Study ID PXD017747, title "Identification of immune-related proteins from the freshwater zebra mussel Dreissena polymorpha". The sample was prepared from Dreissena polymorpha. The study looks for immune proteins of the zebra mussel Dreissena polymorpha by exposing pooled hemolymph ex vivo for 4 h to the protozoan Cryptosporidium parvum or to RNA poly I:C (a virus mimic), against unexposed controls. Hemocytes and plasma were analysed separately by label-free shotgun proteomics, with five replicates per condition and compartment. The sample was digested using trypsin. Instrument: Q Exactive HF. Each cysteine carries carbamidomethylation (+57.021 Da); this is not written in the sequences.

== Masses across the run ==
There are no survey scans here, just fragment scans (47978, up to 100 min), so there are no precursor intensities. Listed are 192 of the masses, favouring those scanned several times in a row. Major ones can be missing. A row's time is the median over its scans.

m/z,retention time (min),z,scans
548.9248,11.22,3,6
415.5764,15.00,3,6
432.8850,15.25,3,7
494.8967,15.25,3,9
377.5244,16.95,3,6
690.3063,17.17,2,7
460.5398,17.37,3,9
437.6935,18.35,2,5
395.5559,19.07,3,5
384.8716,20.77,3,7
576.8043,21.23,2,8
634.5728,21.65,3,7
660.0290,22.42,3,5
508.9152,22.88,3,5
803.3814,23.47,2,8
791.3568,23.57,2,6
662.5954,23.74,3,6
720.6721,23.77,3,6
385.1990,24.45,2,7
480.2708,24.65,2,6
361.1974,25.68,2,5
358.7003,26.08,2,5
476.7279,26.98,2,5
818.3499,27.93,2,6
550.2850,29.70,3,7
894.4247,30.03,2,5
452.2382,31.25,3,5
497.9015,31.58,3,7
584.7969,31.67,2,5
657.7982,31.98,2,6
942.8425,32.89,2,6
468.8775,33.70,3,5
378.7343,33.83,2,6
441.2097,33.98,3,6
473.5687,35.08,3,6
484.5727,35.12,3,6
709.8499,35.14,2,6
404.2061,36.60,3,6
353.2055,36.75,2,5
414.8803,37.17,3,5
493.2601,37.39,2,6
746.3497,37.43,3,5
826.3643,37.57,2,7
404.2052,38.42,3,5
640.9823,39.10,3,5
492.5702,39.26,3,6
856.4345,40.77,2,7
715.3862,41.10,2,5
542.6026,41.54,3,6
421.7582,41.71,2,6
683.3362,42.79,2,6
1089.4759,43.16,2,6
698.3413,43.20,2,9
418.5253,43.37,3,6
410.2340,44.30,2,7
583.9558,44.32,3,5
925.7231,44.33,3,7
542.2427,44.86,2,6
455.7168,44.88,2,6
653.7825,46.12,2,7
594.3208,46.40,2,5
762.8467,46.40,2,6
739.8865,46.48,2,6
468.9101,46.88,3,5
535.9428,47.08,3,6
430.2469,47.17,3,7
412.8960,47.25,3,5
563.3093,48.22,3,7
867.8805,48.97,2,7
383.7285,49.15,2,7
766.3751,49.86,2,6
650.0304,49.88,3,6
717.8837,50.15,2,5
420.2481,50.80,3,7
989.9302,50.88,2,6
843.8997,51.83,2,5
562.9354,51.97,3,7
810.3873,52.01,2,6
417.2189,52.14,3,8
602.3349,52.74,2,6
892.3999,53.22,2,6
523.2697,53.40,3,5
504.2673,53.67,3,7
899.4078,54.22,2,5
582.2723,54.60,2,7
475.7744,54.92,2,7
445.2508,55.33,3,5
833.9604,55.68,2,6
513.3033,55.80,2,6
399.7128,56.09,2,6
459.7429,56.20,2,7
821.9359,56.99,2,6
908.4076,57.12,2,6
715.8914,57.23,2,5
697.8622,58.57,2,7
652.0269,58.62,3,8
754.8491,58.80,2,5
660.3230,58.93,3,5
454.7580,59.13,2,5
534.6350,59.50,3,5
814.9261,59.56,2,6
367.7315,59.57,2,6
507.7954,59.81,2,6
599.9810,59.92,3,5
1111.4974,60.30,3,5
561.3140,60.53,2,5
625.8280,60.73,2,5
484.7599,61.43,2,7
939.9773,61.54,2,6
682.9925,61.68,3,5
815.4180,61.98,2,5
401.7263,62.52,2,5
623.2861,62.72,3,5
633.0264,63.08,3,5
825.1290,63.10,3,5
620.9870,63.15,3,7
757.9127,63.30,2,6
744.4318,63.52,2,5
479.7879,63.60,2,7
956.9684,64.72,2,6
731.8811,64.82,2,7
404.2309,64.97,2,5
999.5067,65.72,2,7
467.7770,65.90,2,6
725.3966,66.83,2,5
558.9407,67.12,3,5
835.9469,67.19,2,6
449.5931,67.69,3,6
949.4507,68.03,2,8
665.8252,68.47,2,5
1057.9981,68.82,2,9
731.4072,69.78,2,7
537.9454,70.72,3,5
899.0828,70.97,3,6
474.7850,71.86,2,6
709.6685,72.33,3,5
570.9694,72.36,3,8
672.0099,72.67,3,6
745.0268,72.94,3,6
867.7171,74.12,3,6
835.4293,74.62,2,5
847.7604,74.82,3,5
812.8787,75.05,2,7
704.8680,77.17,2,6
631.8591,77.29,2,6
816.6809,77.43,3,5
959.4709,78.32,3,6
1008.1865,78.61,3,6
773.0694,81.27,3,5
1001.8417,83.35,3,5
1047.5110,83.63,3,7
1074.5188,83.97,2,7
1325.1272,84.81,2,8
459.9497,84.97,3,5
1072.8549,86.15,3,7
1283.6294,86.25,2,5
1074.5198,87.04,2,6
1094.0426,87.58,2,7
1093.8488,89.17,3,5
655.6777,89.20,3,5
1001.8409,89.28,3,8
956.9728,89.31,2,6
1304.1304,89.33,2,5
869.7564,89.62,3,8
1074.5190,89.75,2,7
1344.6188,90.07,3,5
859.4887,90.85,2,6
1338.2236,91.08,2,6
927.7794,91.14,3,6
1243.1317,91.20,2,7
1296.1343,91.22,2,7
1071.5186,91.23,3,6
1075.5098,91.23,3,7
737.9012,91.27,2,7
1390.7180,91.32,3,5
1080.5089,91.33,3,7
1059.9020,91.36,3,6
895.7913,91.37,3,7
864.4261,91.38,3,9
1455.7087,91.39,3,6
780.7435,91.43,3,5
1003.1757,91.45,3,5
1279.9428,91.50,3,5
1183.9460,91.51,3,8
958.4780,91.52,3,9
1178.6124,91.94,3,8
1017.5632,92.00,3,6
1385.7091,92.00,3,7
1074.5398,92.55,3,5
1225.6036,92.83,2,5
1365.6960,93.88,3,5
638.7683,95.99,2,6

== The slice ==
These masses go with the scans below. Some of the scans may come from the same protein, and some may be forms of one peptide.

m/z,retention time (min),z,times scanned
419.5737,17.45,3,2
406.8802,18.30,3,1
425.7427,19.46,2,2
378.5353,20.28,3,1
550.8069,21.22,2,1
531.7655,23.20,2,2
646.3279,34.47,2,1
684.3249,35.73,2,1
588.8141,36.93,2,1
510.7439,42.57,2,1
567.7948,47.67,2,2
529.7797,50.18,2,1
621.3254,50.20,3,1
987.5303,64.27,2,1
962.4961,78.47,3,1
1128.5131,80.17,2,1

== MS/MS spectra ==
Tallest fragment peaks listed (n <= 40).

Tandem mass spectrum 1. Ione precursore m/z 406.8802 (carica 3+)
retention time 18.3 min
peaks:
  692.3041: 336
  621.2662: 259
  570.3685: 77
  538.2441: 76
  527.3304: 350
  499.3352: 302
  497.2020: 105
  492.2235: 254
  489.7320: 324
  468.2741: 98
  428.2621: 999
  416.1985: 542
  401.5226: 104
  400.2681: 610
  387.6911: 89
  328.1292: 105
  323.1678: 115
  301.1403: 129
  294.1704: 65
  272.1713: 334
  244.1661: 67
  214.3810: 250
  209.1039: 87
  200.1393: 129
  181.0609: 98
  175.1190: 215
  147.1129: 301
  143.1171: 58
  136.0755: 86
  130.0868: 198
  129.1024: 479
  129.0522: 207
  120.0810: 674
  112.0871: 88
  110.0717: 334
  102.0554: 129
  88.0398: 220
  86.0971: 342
Matched peaks:
ion	m/z
y1 +K	147.11
y4 +CNA	492.22
y5 +E	621.27
y6 +A	692.30
b4	428.26
b5 +V	527.33
y1-18	129.10
y1-17	130.09
y2-18	200.14
a4	400.27
a5	499.34
imm L/I	86.10
imm E	102.06
imm R-17	112.09
Hits:
1. RLSAVAECNAK | 99%
Source protein: Fibrinogen C-terminal domain-containing protein (DPMN_177885, A0A9D4EDV8)

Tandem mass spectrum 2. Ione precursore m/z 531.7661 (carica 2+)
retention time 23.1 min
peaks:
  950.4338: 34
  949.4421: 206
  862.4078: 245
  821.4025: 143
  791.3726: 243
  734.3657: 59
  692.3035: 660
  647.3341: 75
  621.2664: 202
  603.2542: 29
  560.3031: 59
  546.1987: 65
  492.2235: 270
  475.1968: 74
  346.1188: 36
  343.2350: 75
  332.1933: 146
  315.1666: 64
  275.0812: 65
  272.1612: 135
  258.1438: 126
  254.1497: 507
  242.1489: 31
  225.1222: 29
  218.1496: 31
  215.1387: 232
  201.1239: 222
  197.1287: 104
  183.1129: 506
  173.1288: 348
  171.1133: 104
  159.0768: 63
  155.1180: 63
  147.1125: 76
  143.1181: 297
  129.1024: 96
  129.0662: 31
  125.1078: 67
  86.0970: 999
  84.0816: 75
Against scan 1, this peptide measures about 156.10 Da lighter. Recurring here: scan 1's y1, y4, y5 and y6. Shifted by that mass: that scan's b4 to 272.16 (b3 here).
Matched peaks:
ion	m/z
y1 +K	147.11
y2 +A	218.15
y3 +N	332.19
y4 +C	492.22
y5 +E	621.27
y6 +A	692.30
y7 +V	791.37
y8 +A	862.41
y9 +S	949.44
b2 +LS	201.12
b3 +A	272.16
y1-18	129.10
y3-17	315.17
y4-17	475.20
y5-18	603.25
b2-18	183.11
b3-18	254.15
a2	173.13
internal-AV-28	143.12
internal-SA	159.08
internal-AV	171.11
internal-AVA	242.15
internal-SAV	258.14
internal-CN	275.08
internal-CNA	346.12
imm K-17	84.08
imm L/I	86.10
Hits:
1. LSAVAECNAK | 99%
Source protein: Fibrinogen C-terminal domain-containing protein (DPMN_177885, A0A9D4EDV8)
Likely interfering peptide: ELSSSGDIQK [z=2] - y5 560.30, y6 647.33, y7 734.37, y8 821.40

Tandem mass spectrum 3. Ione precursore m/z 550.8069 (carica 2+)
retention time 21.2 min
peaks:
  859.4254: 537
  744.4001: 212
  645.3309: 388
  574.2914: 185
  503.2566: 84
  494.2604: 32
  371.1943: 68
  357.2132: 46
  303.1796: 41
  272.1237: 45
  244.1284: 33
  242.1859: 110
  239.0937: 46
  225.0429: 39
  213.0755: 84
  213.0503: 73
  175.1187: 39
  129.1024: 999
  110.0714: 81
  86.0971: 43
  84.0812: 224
Matched peaks:
ion	m/z
y1 +R	175.12
y3 +AG	303.18
y5 +AE	503.26
y6 +A	574.29
y7 +A	645.33
y8 +V	744.40
y9 +D	859.43
y10^2 +K	494.26
b2 +LK	242.19
b3 +D	357.21
internal-KD	244.13
internal-AAE	272.12
imm K-17	84.08
imm L/I	86.10
Hits:
1. LKDVAAAEAGR | 99%
Source protein: Fibrinogen C-terminal domain-containing protein (DPMN_177885, A0A9D4EDV8)

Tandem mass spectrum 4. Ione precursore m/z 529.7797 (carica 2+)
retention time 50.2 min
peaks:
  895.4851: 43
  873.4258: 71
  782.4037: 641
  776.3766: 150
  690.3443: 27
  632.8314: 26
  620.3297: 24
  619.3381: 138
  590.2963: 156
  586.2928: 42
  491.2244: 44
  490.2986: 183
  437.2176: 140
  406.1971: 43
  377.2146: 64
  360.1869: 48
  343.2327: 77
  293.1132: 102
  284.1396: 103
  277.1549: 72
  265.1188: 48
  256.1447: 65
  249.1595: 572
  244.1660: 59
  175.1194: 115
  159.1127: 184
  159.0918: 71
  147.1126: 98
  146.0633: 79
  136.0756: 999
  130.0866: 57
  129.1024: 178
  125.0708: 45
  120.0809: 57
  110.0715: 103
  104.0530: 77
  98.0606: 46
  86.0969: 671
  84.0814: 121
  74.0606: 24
Matched peaks:
ion	m/z
y1 +R	175.12
y3 +TT	377.21
y4 +I	490.30
y5 +E	619.34
y6 +Y	782.40
y7 +I	895.49
b2 +YI	277.15
y3-17	360.19
a2	249.16
internal-YE-28	265.12
internal-YE	293.11
internal-IYE	406.20
imm T	74.06
imm L/I	86.10
imm Y	136.08
Hits:
1. YIYEITTR | 99%
Source protein: Fibrinogen C-terminal domain-containing protein (DPMN_177885, A0A9D4EDV8)

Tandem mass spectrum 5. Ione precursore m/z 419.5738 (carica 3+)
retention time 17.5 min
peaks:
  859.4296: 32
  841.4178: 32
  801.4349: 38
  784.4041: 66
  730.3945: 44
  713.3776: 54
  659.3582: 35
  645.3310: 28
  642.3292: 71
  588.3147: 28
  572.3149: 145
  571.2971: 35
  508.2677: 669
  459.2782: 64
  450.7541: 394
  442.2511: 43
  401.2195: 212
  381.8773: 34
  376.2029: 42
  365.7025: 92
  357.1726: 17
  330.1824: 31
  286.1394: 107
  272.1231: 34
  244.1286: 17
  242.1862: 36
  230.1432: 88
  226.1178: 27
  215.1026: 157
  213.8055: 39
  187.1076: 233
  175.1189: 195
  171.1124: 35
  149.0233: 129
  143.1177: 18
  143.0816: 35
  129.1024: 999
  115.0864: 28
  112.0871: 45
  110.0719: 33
Against scan 3, this peptide measures about 156.10 Da heavier. The peaks in common include that scan's b2 and y1. Shifted by that mass, divided by the ion's charge: scan 3's y3 to 459.28 (y4 here), y5 to 659.36 (y6 here), y6 to 730.39 (y7 here), y7 to 801.43 (y8 here), y10^2 to 572.31 (y11^2 here).
Matched peaks:
ion	m/z
y1 +R	175.12
y4 +AGR	459.28
y4^2	230.14
y6 +AE	659.36
y6^2	330.18
y7 +A	730.39
y7^2	365.70
y8 +A	801.43
y8^2	401.22
y9^2 +V	450.75
y10^2 +D	508.27
y11^2 +K	572.31
y11^3	381.88
b2 +LK	242.19
y4-17	442.25
y5-17	571.30
y6-17	642.33
y8-17	784.40
internal-AA-28	115.09
internal-AA	143.08
internal-VA-28	143.12
internal-VA	171.11
internal-DV-28	187.11
internal-DV	215.10
internal-KD	244.13
internal-AAE	272.12
internal-DVA	286.14
imm R-17	112.09
Hits:
1. LKDVAAAEAGRR | 99%
Source protein: Fibrinogen C-terminal domain-containing protein (DPMN_177885, A0A9D4EDV8)

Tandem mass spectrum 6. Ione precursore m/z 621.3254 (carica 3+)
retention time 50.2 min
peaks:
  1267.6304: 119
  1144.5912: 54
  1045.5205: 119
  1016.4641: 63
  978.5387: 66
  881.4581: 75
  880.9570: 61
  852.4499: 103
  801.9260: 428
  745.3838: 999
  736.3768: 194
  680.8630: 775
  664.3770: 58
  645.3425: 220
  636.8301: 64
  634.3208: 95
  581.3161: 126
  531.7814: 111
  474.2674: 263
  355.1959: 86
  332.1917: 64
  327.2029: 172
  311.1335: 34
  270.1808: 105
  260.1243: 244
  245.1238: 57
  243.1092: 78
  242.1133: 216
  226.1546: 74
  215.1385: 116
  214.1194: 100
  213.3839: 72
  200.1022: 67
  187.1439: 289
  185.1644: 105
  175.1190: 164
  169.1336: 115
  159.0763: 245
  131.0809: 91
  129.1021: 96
Matched peaks:
ion	m/z
y1 +R	175.12
y8^2	474.27
y9^2 +D	531.78
y10^2 +V	581.32
y11^2 +Q	645.34
y12^2 +A	680.86
y13^2 +E	745.38
y14^2 +I	801.93
y15^2 +T	852.45
y16^2 +G	880.96
b2 +TG	159.08
b3 +T	260.12
y2-17	245.12
y9-17	1045.52
y10-17	1144.59
y11-17^2	636.83
y13-18^2	736.38
b3-18	242.11
b4-18	355.20
a2	131.08
internal-TI-28	187.14
internal-AQ	200.10
internal-TI	215.14
y16^2 M+1	881.46
Hits:
1. TGTIEAQVDTTRDVISR | 99%
Source protein: Fibrinogen C-terminal domain-containing protein (DPMN_177885, A0A9D4EDV8)

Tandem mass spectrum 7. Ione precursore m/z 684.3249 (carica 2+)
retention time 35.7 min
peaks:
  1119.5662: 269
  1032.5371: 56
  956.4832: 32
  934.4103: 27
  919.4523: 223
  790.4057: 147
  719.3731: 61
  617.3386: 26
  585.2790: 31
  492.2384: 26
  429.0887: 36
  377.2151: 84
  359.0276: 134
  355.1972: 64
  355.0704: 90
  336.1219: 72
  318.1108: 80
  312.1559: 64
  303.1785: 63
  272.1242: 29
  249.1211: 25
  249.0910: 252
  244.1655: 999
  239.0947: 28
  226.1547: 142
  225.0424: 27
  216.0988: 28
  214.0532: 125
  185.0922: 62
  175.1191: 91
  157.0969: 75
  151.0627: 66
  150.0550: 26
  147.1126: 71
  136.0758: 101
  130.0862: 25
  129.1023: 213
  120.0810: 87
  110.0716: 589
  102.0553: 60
Matched peaks:
ion	m/z
y1 +R	175.12
y3 +TT	377.22
y4 +D	492.24
y6 +QV	719.37
y7 +A	790.41
y8 +E	919.45
y9 +I	1032.54
y10 +S	1119.57
b2 +TM(+15.99)	249.09
b3 +S	336.12
b2-64	185.09
b3-64	272.12
b3-18	318.11
imm E	102.06
Hits:
1. TM(+15.99)SIEAQVDTTR | 99%
Source protein: Fibrinogen C-terminal domain-containing protein (DPMN_177885, A0A9D4EDV8)

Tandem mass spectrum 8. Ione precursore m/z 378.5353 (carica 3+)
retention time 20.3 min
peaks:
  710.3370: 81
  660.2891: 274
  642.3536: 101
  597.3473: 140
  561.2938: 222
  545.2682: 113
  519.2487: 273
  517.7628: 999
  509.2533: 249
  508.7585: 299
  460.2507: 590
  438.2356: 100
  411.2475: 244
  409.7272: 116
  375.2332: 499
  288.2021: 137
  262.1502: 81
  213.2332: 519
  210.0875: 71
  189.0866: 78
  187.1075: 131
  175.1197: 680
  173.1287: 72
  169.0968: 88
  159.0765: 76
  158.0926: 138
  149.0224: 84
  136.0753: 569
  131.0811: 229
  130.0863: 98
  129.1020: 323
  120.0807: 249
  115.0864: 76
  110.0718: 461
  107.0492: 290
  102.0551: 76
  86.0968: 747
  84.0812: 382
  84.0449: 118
Matched peaks:
ion	m/z
y1 +R	175.12
y2 +S	262.15
y3 +I	375.23
y5 +AD	561.29
y7^2 +TR	409.73
y8^2 +T	460.25
y9^2 +D	517.76
y1-17	158.09
y9-18^2	508.76
y9-17^2	509.25
a2	187.11
imm L/I	86.10
Hits:
1. VDTTRADISR | 99%
Source protein: Fibrinogen C-terminal domain-containing protein (DPMN_177885, A0A9D4EDV8)

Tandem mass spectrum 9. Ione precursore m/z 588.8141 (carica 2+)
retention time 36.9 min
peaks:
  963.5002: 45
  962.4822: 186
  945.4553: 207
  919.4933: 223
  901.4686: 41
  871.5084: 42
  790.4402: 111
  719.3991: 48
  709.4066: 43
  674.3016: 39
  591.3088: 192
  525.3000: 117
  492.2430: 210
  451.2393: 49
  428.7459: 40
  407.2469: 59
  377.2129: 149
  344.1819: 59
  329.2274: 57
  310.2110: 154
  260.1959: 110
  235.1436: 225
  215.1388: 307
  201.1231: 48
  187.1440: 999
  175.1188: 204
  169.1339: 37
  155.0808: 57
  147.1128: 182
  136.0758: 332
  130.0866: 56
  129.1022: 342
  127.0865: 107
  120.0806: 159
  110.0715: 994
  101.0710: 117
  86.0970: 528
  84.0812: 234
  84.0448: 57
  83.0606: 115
Matched peaks:
ion	m/z
y1 +R	175.12
y3 +TT	377.21
y4 +D	492.24
y5 +V	591.31
y8 +EAK(+43.01)	962.48
b2 +TI	215.14
b3 +E	344.18
b8	901.47
b8^2	451.24
y8-17	945.46
a2	187.14
imm E-18	84.04
imm L/I	86.10
Hits:
1. TIEAK(+43.01)VDTTR | 25%
2. (+43.01)-TIEAKVDTTR | 5%
3. other | 70%
Positional isomers that this scan does not fully resolve.
Source protein: Fibrinogen C-terminal domain-containing protein (DPMN_177885, A0A9D4EDV8), if the peptide is right

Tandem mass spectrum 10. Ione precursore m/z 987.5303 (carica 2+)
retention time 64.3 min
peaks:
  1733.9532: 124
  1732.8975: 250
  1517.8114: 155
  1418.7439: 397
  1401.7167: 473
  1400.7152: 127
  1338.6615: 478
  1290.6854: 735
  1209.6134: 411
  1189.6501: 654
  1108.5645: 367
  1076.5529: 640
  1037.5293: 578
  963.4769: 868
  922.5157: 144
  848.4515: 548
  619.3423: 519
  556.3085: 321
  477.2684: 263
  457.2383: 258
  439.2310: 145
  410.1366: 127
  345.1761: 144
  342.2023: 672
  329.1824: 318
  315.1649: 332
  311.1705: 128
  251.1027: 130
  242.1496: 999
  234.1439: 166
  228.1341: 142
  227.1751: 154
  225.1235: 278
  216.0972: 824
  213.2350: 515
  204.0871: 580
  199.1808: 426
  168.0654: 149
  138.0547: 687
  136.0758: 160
Matched peaks:
ion	m/z
y2 +SK	234.14
y6	619.34
y8 +TQ	848.45
y9 +D	963.48
y10 +I	1076.55
y11 +L	1189.65
y12 +T	1290.69
y13 +Q	1418.74
y14 +V	1517.81
y16 +SQ	1732.90
b2 +LQ	242.15
b3 +S	329.18
b4 +Q	457.24
b5 +V	556.31
y3-17	345.18
y13-18	1400.72
y13-17	1401.72
b2-17	225.12
b3-18	311.17
b4-18	439.23
internal-LI-28	199.18
internal-QS	216.10
internal-LI	227.18
internal-QV	228.13
internal-SQV	315.16
internal-LID	342.20
Hits:
1. LQSQVQTLIDTQGSLQSK | 99%
Source protein: Fibrinogen C-terminal domain-containing protein (DPMN_177885, A0A9D4EDV8)

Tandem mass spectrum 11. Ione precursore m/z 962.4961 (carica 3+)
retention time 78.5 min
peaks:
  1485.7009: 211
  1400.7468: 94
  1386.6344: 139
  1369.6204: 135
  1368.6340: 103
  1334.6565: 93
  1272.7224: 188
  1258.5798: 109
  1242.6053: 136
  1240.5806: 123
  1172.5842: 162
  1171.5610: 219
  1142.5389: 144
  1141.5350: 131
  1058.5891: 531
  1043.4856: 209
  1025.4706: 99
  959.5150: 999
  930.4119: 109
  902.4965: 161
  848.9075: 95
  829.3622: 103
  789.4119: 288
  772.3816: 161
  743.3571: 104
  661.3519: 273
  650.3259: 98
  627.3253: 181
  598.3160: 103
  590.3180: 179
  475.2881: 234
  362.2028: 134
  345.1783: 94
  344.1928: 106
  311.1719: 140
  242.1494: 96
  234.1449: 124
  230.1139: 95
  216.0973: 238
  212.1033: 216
Matched peaks:
ion	m/z
y2 +SK	234.14
y3 +Q	362.20
y4 +L	475.29
y5 +D	590.32
y6 +A	661.35
y7 +Q	789.41
y8 +I	902.50
y9 +G	959.52
y10 +V	1058.59
y12 +TL	1272.72
y13 +Q	1400.75
b7	829.36
b8 +T	930.41
b9 +L	1043.49
b10 +Q	1171.56
b11 +S	1258.58
b12 +Q	1386.63
b13 +V	1485.70
b13^2	743.36
y3-18	344.19
y3-17	345.18
y7-17	772.38
b9-18	1025.47
b11-18	1240.58
b12-18	1368.63
b12-17	1369.62
b15-18^2	848.91
internal-TQ-18	212.10
internal-QS	216.10
internal-TQ	230.11
internal-LQ	242.15
Hits:
1. STQNNFHTLQSQVQTLVGIQADLQSK | 99%
Source protein: Fibrinogen C-terminal domain-containing protein (DPMN_177885, A0A9D4EDV8)

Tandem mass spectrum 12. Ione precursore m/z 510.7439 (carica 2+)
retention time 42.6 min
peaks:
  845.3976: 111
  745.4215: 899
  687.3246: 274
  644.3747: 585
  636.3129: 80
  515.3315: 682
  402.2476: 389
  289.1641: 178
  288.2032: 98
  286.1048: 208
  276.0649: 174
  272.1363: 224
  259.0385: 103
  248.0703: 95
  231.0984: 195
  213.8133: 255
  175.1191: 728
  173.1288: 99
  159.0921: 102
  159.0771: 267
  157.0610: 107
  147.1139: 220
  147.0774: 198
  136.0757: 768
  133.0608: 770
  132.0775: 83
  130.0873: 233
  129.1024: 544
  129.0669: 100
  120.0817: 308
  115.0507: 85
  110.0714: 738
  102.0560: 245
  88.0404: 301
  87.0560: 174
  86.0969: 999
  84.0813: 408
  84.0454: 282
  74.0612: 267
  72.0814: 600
Matched peaks:
ion	m/z
y1 +R	175.12
y2 +N	289.16
y3 +L	402.25
y4 +L	515.33
y5 +E	644.37
y6 +T	745.42
b2 +DC	276.06
y2-17	272.14
a1	88.04
a2	248.07
imm T	74.06
imm E-18	84.05
imm L/I	86.10
imm N	87.06
imm E	102.06
Hits:
1. DCTELLNR | 99%
Source protein: Fibrinogen C-terminal domain-containing protein (DPMN_177885, A0A9D4EDV8)

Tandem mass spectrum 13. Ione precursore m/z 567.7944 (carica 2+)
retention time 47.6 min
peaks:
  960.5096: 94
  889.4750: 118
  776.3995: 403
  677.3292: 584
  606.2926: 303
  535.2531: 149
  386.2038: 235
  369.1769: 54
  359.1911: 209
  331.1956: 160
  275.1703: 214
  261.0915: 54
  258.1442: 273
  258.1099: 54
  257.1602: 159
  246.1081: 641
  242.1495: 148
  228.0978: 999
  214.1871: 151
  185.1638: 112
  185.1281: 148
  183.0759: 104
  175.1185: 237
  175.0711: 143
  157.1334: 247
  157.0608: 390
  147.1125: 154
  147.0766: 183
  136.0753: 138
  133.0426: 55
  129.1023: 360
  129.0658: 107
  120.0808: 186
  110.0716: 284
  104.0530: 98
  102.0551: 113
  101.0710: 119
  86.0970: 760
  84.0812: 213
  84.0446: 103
Matched peaks:
ion	m/z
y1 +K	147.11
y2 +Q	275.17
y4 +ME	535.25
y5 +A	606.29
y6 +A	677.33
y7 +V	776.40
y8 +L	889.48
y9 +A	960.51
b2 +SS	175.07
b3 +A	246.11
b4 +L	359.19
y1-18	129.10
y2-18	257.16
y2-17	258.14
y3-18	386.20
b2-18	157.06
b3-18	228.10
a2	147.08
a4	331.20
internal-AL-28	157.13
internal-AL	185.13
internal-VAA	242.15
internal-EQ	258.11
internal-ME	261.09
imm E-18	84.04
imm K-17	84.08
imm L/I	86.10
imm Q	101.07
imm E	102.06
imm M	104.05
Hits:
1. SSALVAAMEQK | 99%
Source protein: Fibrinogen C-terminal domain-containing protein (DPMN_177885, A0A9D4EDV8)

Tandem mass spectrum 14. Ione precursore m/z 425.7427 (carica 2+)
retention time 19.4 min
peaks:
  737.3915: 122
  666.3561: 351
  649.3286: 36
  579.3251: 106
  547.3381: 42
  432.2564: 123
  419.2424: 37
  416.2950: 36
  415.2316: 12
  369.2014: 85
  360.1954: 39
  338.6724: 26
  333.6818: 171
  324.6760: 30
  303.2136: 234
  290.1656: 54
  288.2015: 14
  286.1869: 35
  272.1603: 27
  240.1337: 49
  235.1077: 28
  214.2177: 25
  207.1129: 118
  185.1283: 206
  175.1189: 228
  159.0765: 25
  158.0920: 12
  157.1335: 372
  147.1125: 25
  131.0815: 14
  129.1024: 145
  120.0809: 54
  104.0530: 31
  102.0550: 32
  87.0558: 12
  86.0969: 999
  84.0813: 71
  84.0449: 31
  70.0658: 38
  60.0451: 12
Matched peaks:
ion	m/z
y1 +R	175.12
y2 +K	303.21
y3 +E	432.26
y4 +F	579.33
y4^2	290.17
y5 +S	666.36
y5^2	333.68
y6 +A	737.39
y6^2	369.20
b2 +LA	185.13
b3 +S	272.16
y1-17	158.09
y2-17	286.19
y3-17	415.23
y5-17	649.33
y5-18^2	324.68
y6-18^2	360.20
a2	157.13
internal-AS-28	131.08
internal-AS	159.08
internal-SF-28	207.11
internal-SF	235.11
imm S	60.05
imm E-18	84.04
imm K-17	84.08
imm L/I	86.10
imm E	102.06
imm F	120.08
Hits:
1. LASFEKR | 99%
Source protein: Fibrinogen C-terminal domain-containing protein (DPMN_177885, A0A9D4EDV8)

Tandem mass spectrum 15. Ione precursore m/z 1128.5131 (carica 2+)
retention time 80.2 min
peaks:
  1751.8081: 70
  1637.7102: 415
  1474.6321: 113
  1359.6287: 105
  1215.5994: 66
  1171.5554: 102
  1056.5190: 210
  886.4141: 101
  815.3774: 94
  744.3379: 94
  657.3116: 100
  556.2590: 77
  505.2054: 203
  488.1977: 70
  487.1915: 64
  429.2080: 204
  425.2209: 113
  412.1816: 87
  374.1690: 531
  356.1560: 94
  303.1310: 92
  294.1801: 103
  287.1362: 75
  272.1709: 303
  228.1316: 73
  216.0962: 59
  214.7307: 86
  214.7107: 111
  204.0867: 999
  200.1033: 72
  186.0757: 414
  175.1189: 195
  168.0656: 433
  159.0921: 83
Matched peaks:
ion	m/z
y2 +FK	294.18
y3 +M	425.22
y4 +M	556.26
y5 +T	657.31
y6 +S	744.34
y7 +A	815.38
y8 +A	886.41
y10 +GL	1056.52
y11 +D	1171.56
y13 +ST	1359.63
y14 +D	1474.63
y15 +Y	1637.71
b3 +SSQ	303.13
b4 +A	374.17
b5 +M	505.21
b4-18	356.16
b5-18	487.19
internal-QA	200.10
internal-SQ	216.10
internal-SQA	287.14
Hits:
1. SSQAMIYDSTDGLAASTMMFK via the M+1 peak | 99%
Source protein: Fibrinogen C-terminal domain-containing protein (DPMN_177885, A0A9D4EDV8)

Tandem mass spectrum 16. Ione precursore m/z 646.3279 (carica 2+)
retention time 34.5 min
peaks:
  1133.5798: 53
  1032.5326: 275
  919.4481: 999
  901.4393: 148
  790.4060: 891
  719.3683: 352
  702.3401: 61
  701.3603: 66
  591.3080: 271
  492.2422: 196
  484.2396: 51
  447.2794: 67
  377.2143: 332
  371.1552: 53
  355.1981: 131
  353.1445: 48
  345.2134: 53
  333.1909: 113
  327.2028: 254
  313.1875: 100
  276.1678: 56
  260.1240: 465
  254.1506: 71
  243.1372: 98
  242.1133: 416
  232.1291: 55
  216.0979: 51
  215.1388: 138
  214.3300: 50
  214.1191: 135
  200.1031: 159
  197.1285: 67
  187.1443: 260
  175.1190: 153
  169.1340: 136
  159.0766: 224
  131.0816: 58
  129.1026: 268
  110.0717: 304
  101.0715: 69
Compared with scan 6, the neutral mass is about 570.31 Da lighter. Shared peaks include that scan's b2, b3 and y1.
Matched peaks:
ion	m/z
y1 +R	175.12
y2 +T	276.17
y3 +T	377.21
y4 +D	492.24
y5 +V	591.31
y6 +Q	719.37
y7 +A	790.41
y8 +E	919.45
y9 +I	1032.53
y10 +T	1133.58
b2 +TG	159.08
b3 +T	260.12
y6-17	702.34
y8-18	901.44
b3-18	242.11
b4-18	355.20
b5-18	484.24
a2	131.08
a3	232.13
internal-TI-28	187.14
internal-TI-18	197.13
internal-AQ	200.10
internal-TI	215.14
imm Q	101.07
Hits:
1. TGTIEAQVDTTR | 99%
Source protein: Fibrinogen C-terminal domain-containing protein (DPMN_177885, A0A9D4EDV8)

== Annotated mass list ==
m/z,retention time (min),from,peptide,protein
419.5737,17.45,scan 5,LKDVAAAEAGRR,Fibrinogen C-terminal domain-containing protein (A0A9D4EDV8)
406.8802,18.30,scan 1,RLSAVAECNAK,Fibrinogen C-terminal domain-containing protein (A0A9D4EDV8)
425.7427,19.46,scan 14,LASFEKR,Fibrinogen C-terminal domain-containing protein (A0A9D4EDV8)
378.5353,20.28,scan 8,VDTTRADISR,Fibrinogen C-terminal domain-containing protein (A0A9D4EDV8)
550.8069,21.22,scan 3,LKDVAAAEAGR,Fibrinogen C-terminal domain-containing protein (A0A9D4EDV8)
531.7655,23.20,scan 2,LSAVAECNAK,Fibrinogen C-terminal domain-containing protein (A0A9D4EDV8)
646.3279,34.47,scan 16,TGTIEAQVDTTR,Fibrinogen C-terminal domain-containing protein (A0A9D4EDV8)
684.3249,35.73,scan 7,TM(+15.99)SIEAQVDTTR,Fibrinogen C-terminal domain-containing protein (A0A9D4EDV8)
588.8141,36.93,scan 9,TIEAK(+43.01)VDTTR (only a guess),"Fibrinogen C-terminal domain-containing protein (A0A9D4EDV8), if the peptide is right"
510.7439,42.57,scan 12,DCTELLNR,Fibrinogen C-terminal domain-containing protein (A0A9D4EDV8)
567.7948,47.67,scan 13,SSALVAAMEQK,Fibrinogen C-terminal domain-containing protein (A0A9D4EDV8)
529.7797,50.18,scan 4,YIYEITTR,Fibrinogen C-terminal domain-containing protein (A0A9D4EDV8)
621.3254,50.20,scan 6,TGTIEAQVDTTRDVISR,Fibrinogen C-terminal domain-containing protein (A0A9D4EDV8)
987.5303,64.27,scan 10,LQSQVQTLIDTQGSLQSK,Fibrinogen C-terminal domain-containing protein (A0A9D4EDV8)
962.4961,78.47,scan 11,STQNNFHTLQSQVQTLVGIQADLQSK,Fibrinogen C-terminal domain-containing protein (A0A9D4EDV8)
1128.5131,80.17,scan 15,SSQAMIYDSTDGLAASTMMFK via the M+1 peak,Fibrinogen C-terminal domain-containing protein (A0A9D4EDV8)

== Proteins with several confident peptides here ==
- Scans 1, 2, 3, 4, 5, 6, 7, 8, 10, 11, 12, 13, 14, 15 and 16: 15 peptides of Fibrinogen C-terminal domain-containing protein (DPMN_177885, A0A9D4EDV8). These scans cover residues 38-54, 69-80, 179-189, 200-217, 225-234, 279-290, 314-356, 419-426, 496-503 and 613-633 of its 636 residues. Scan 9 may belong here too.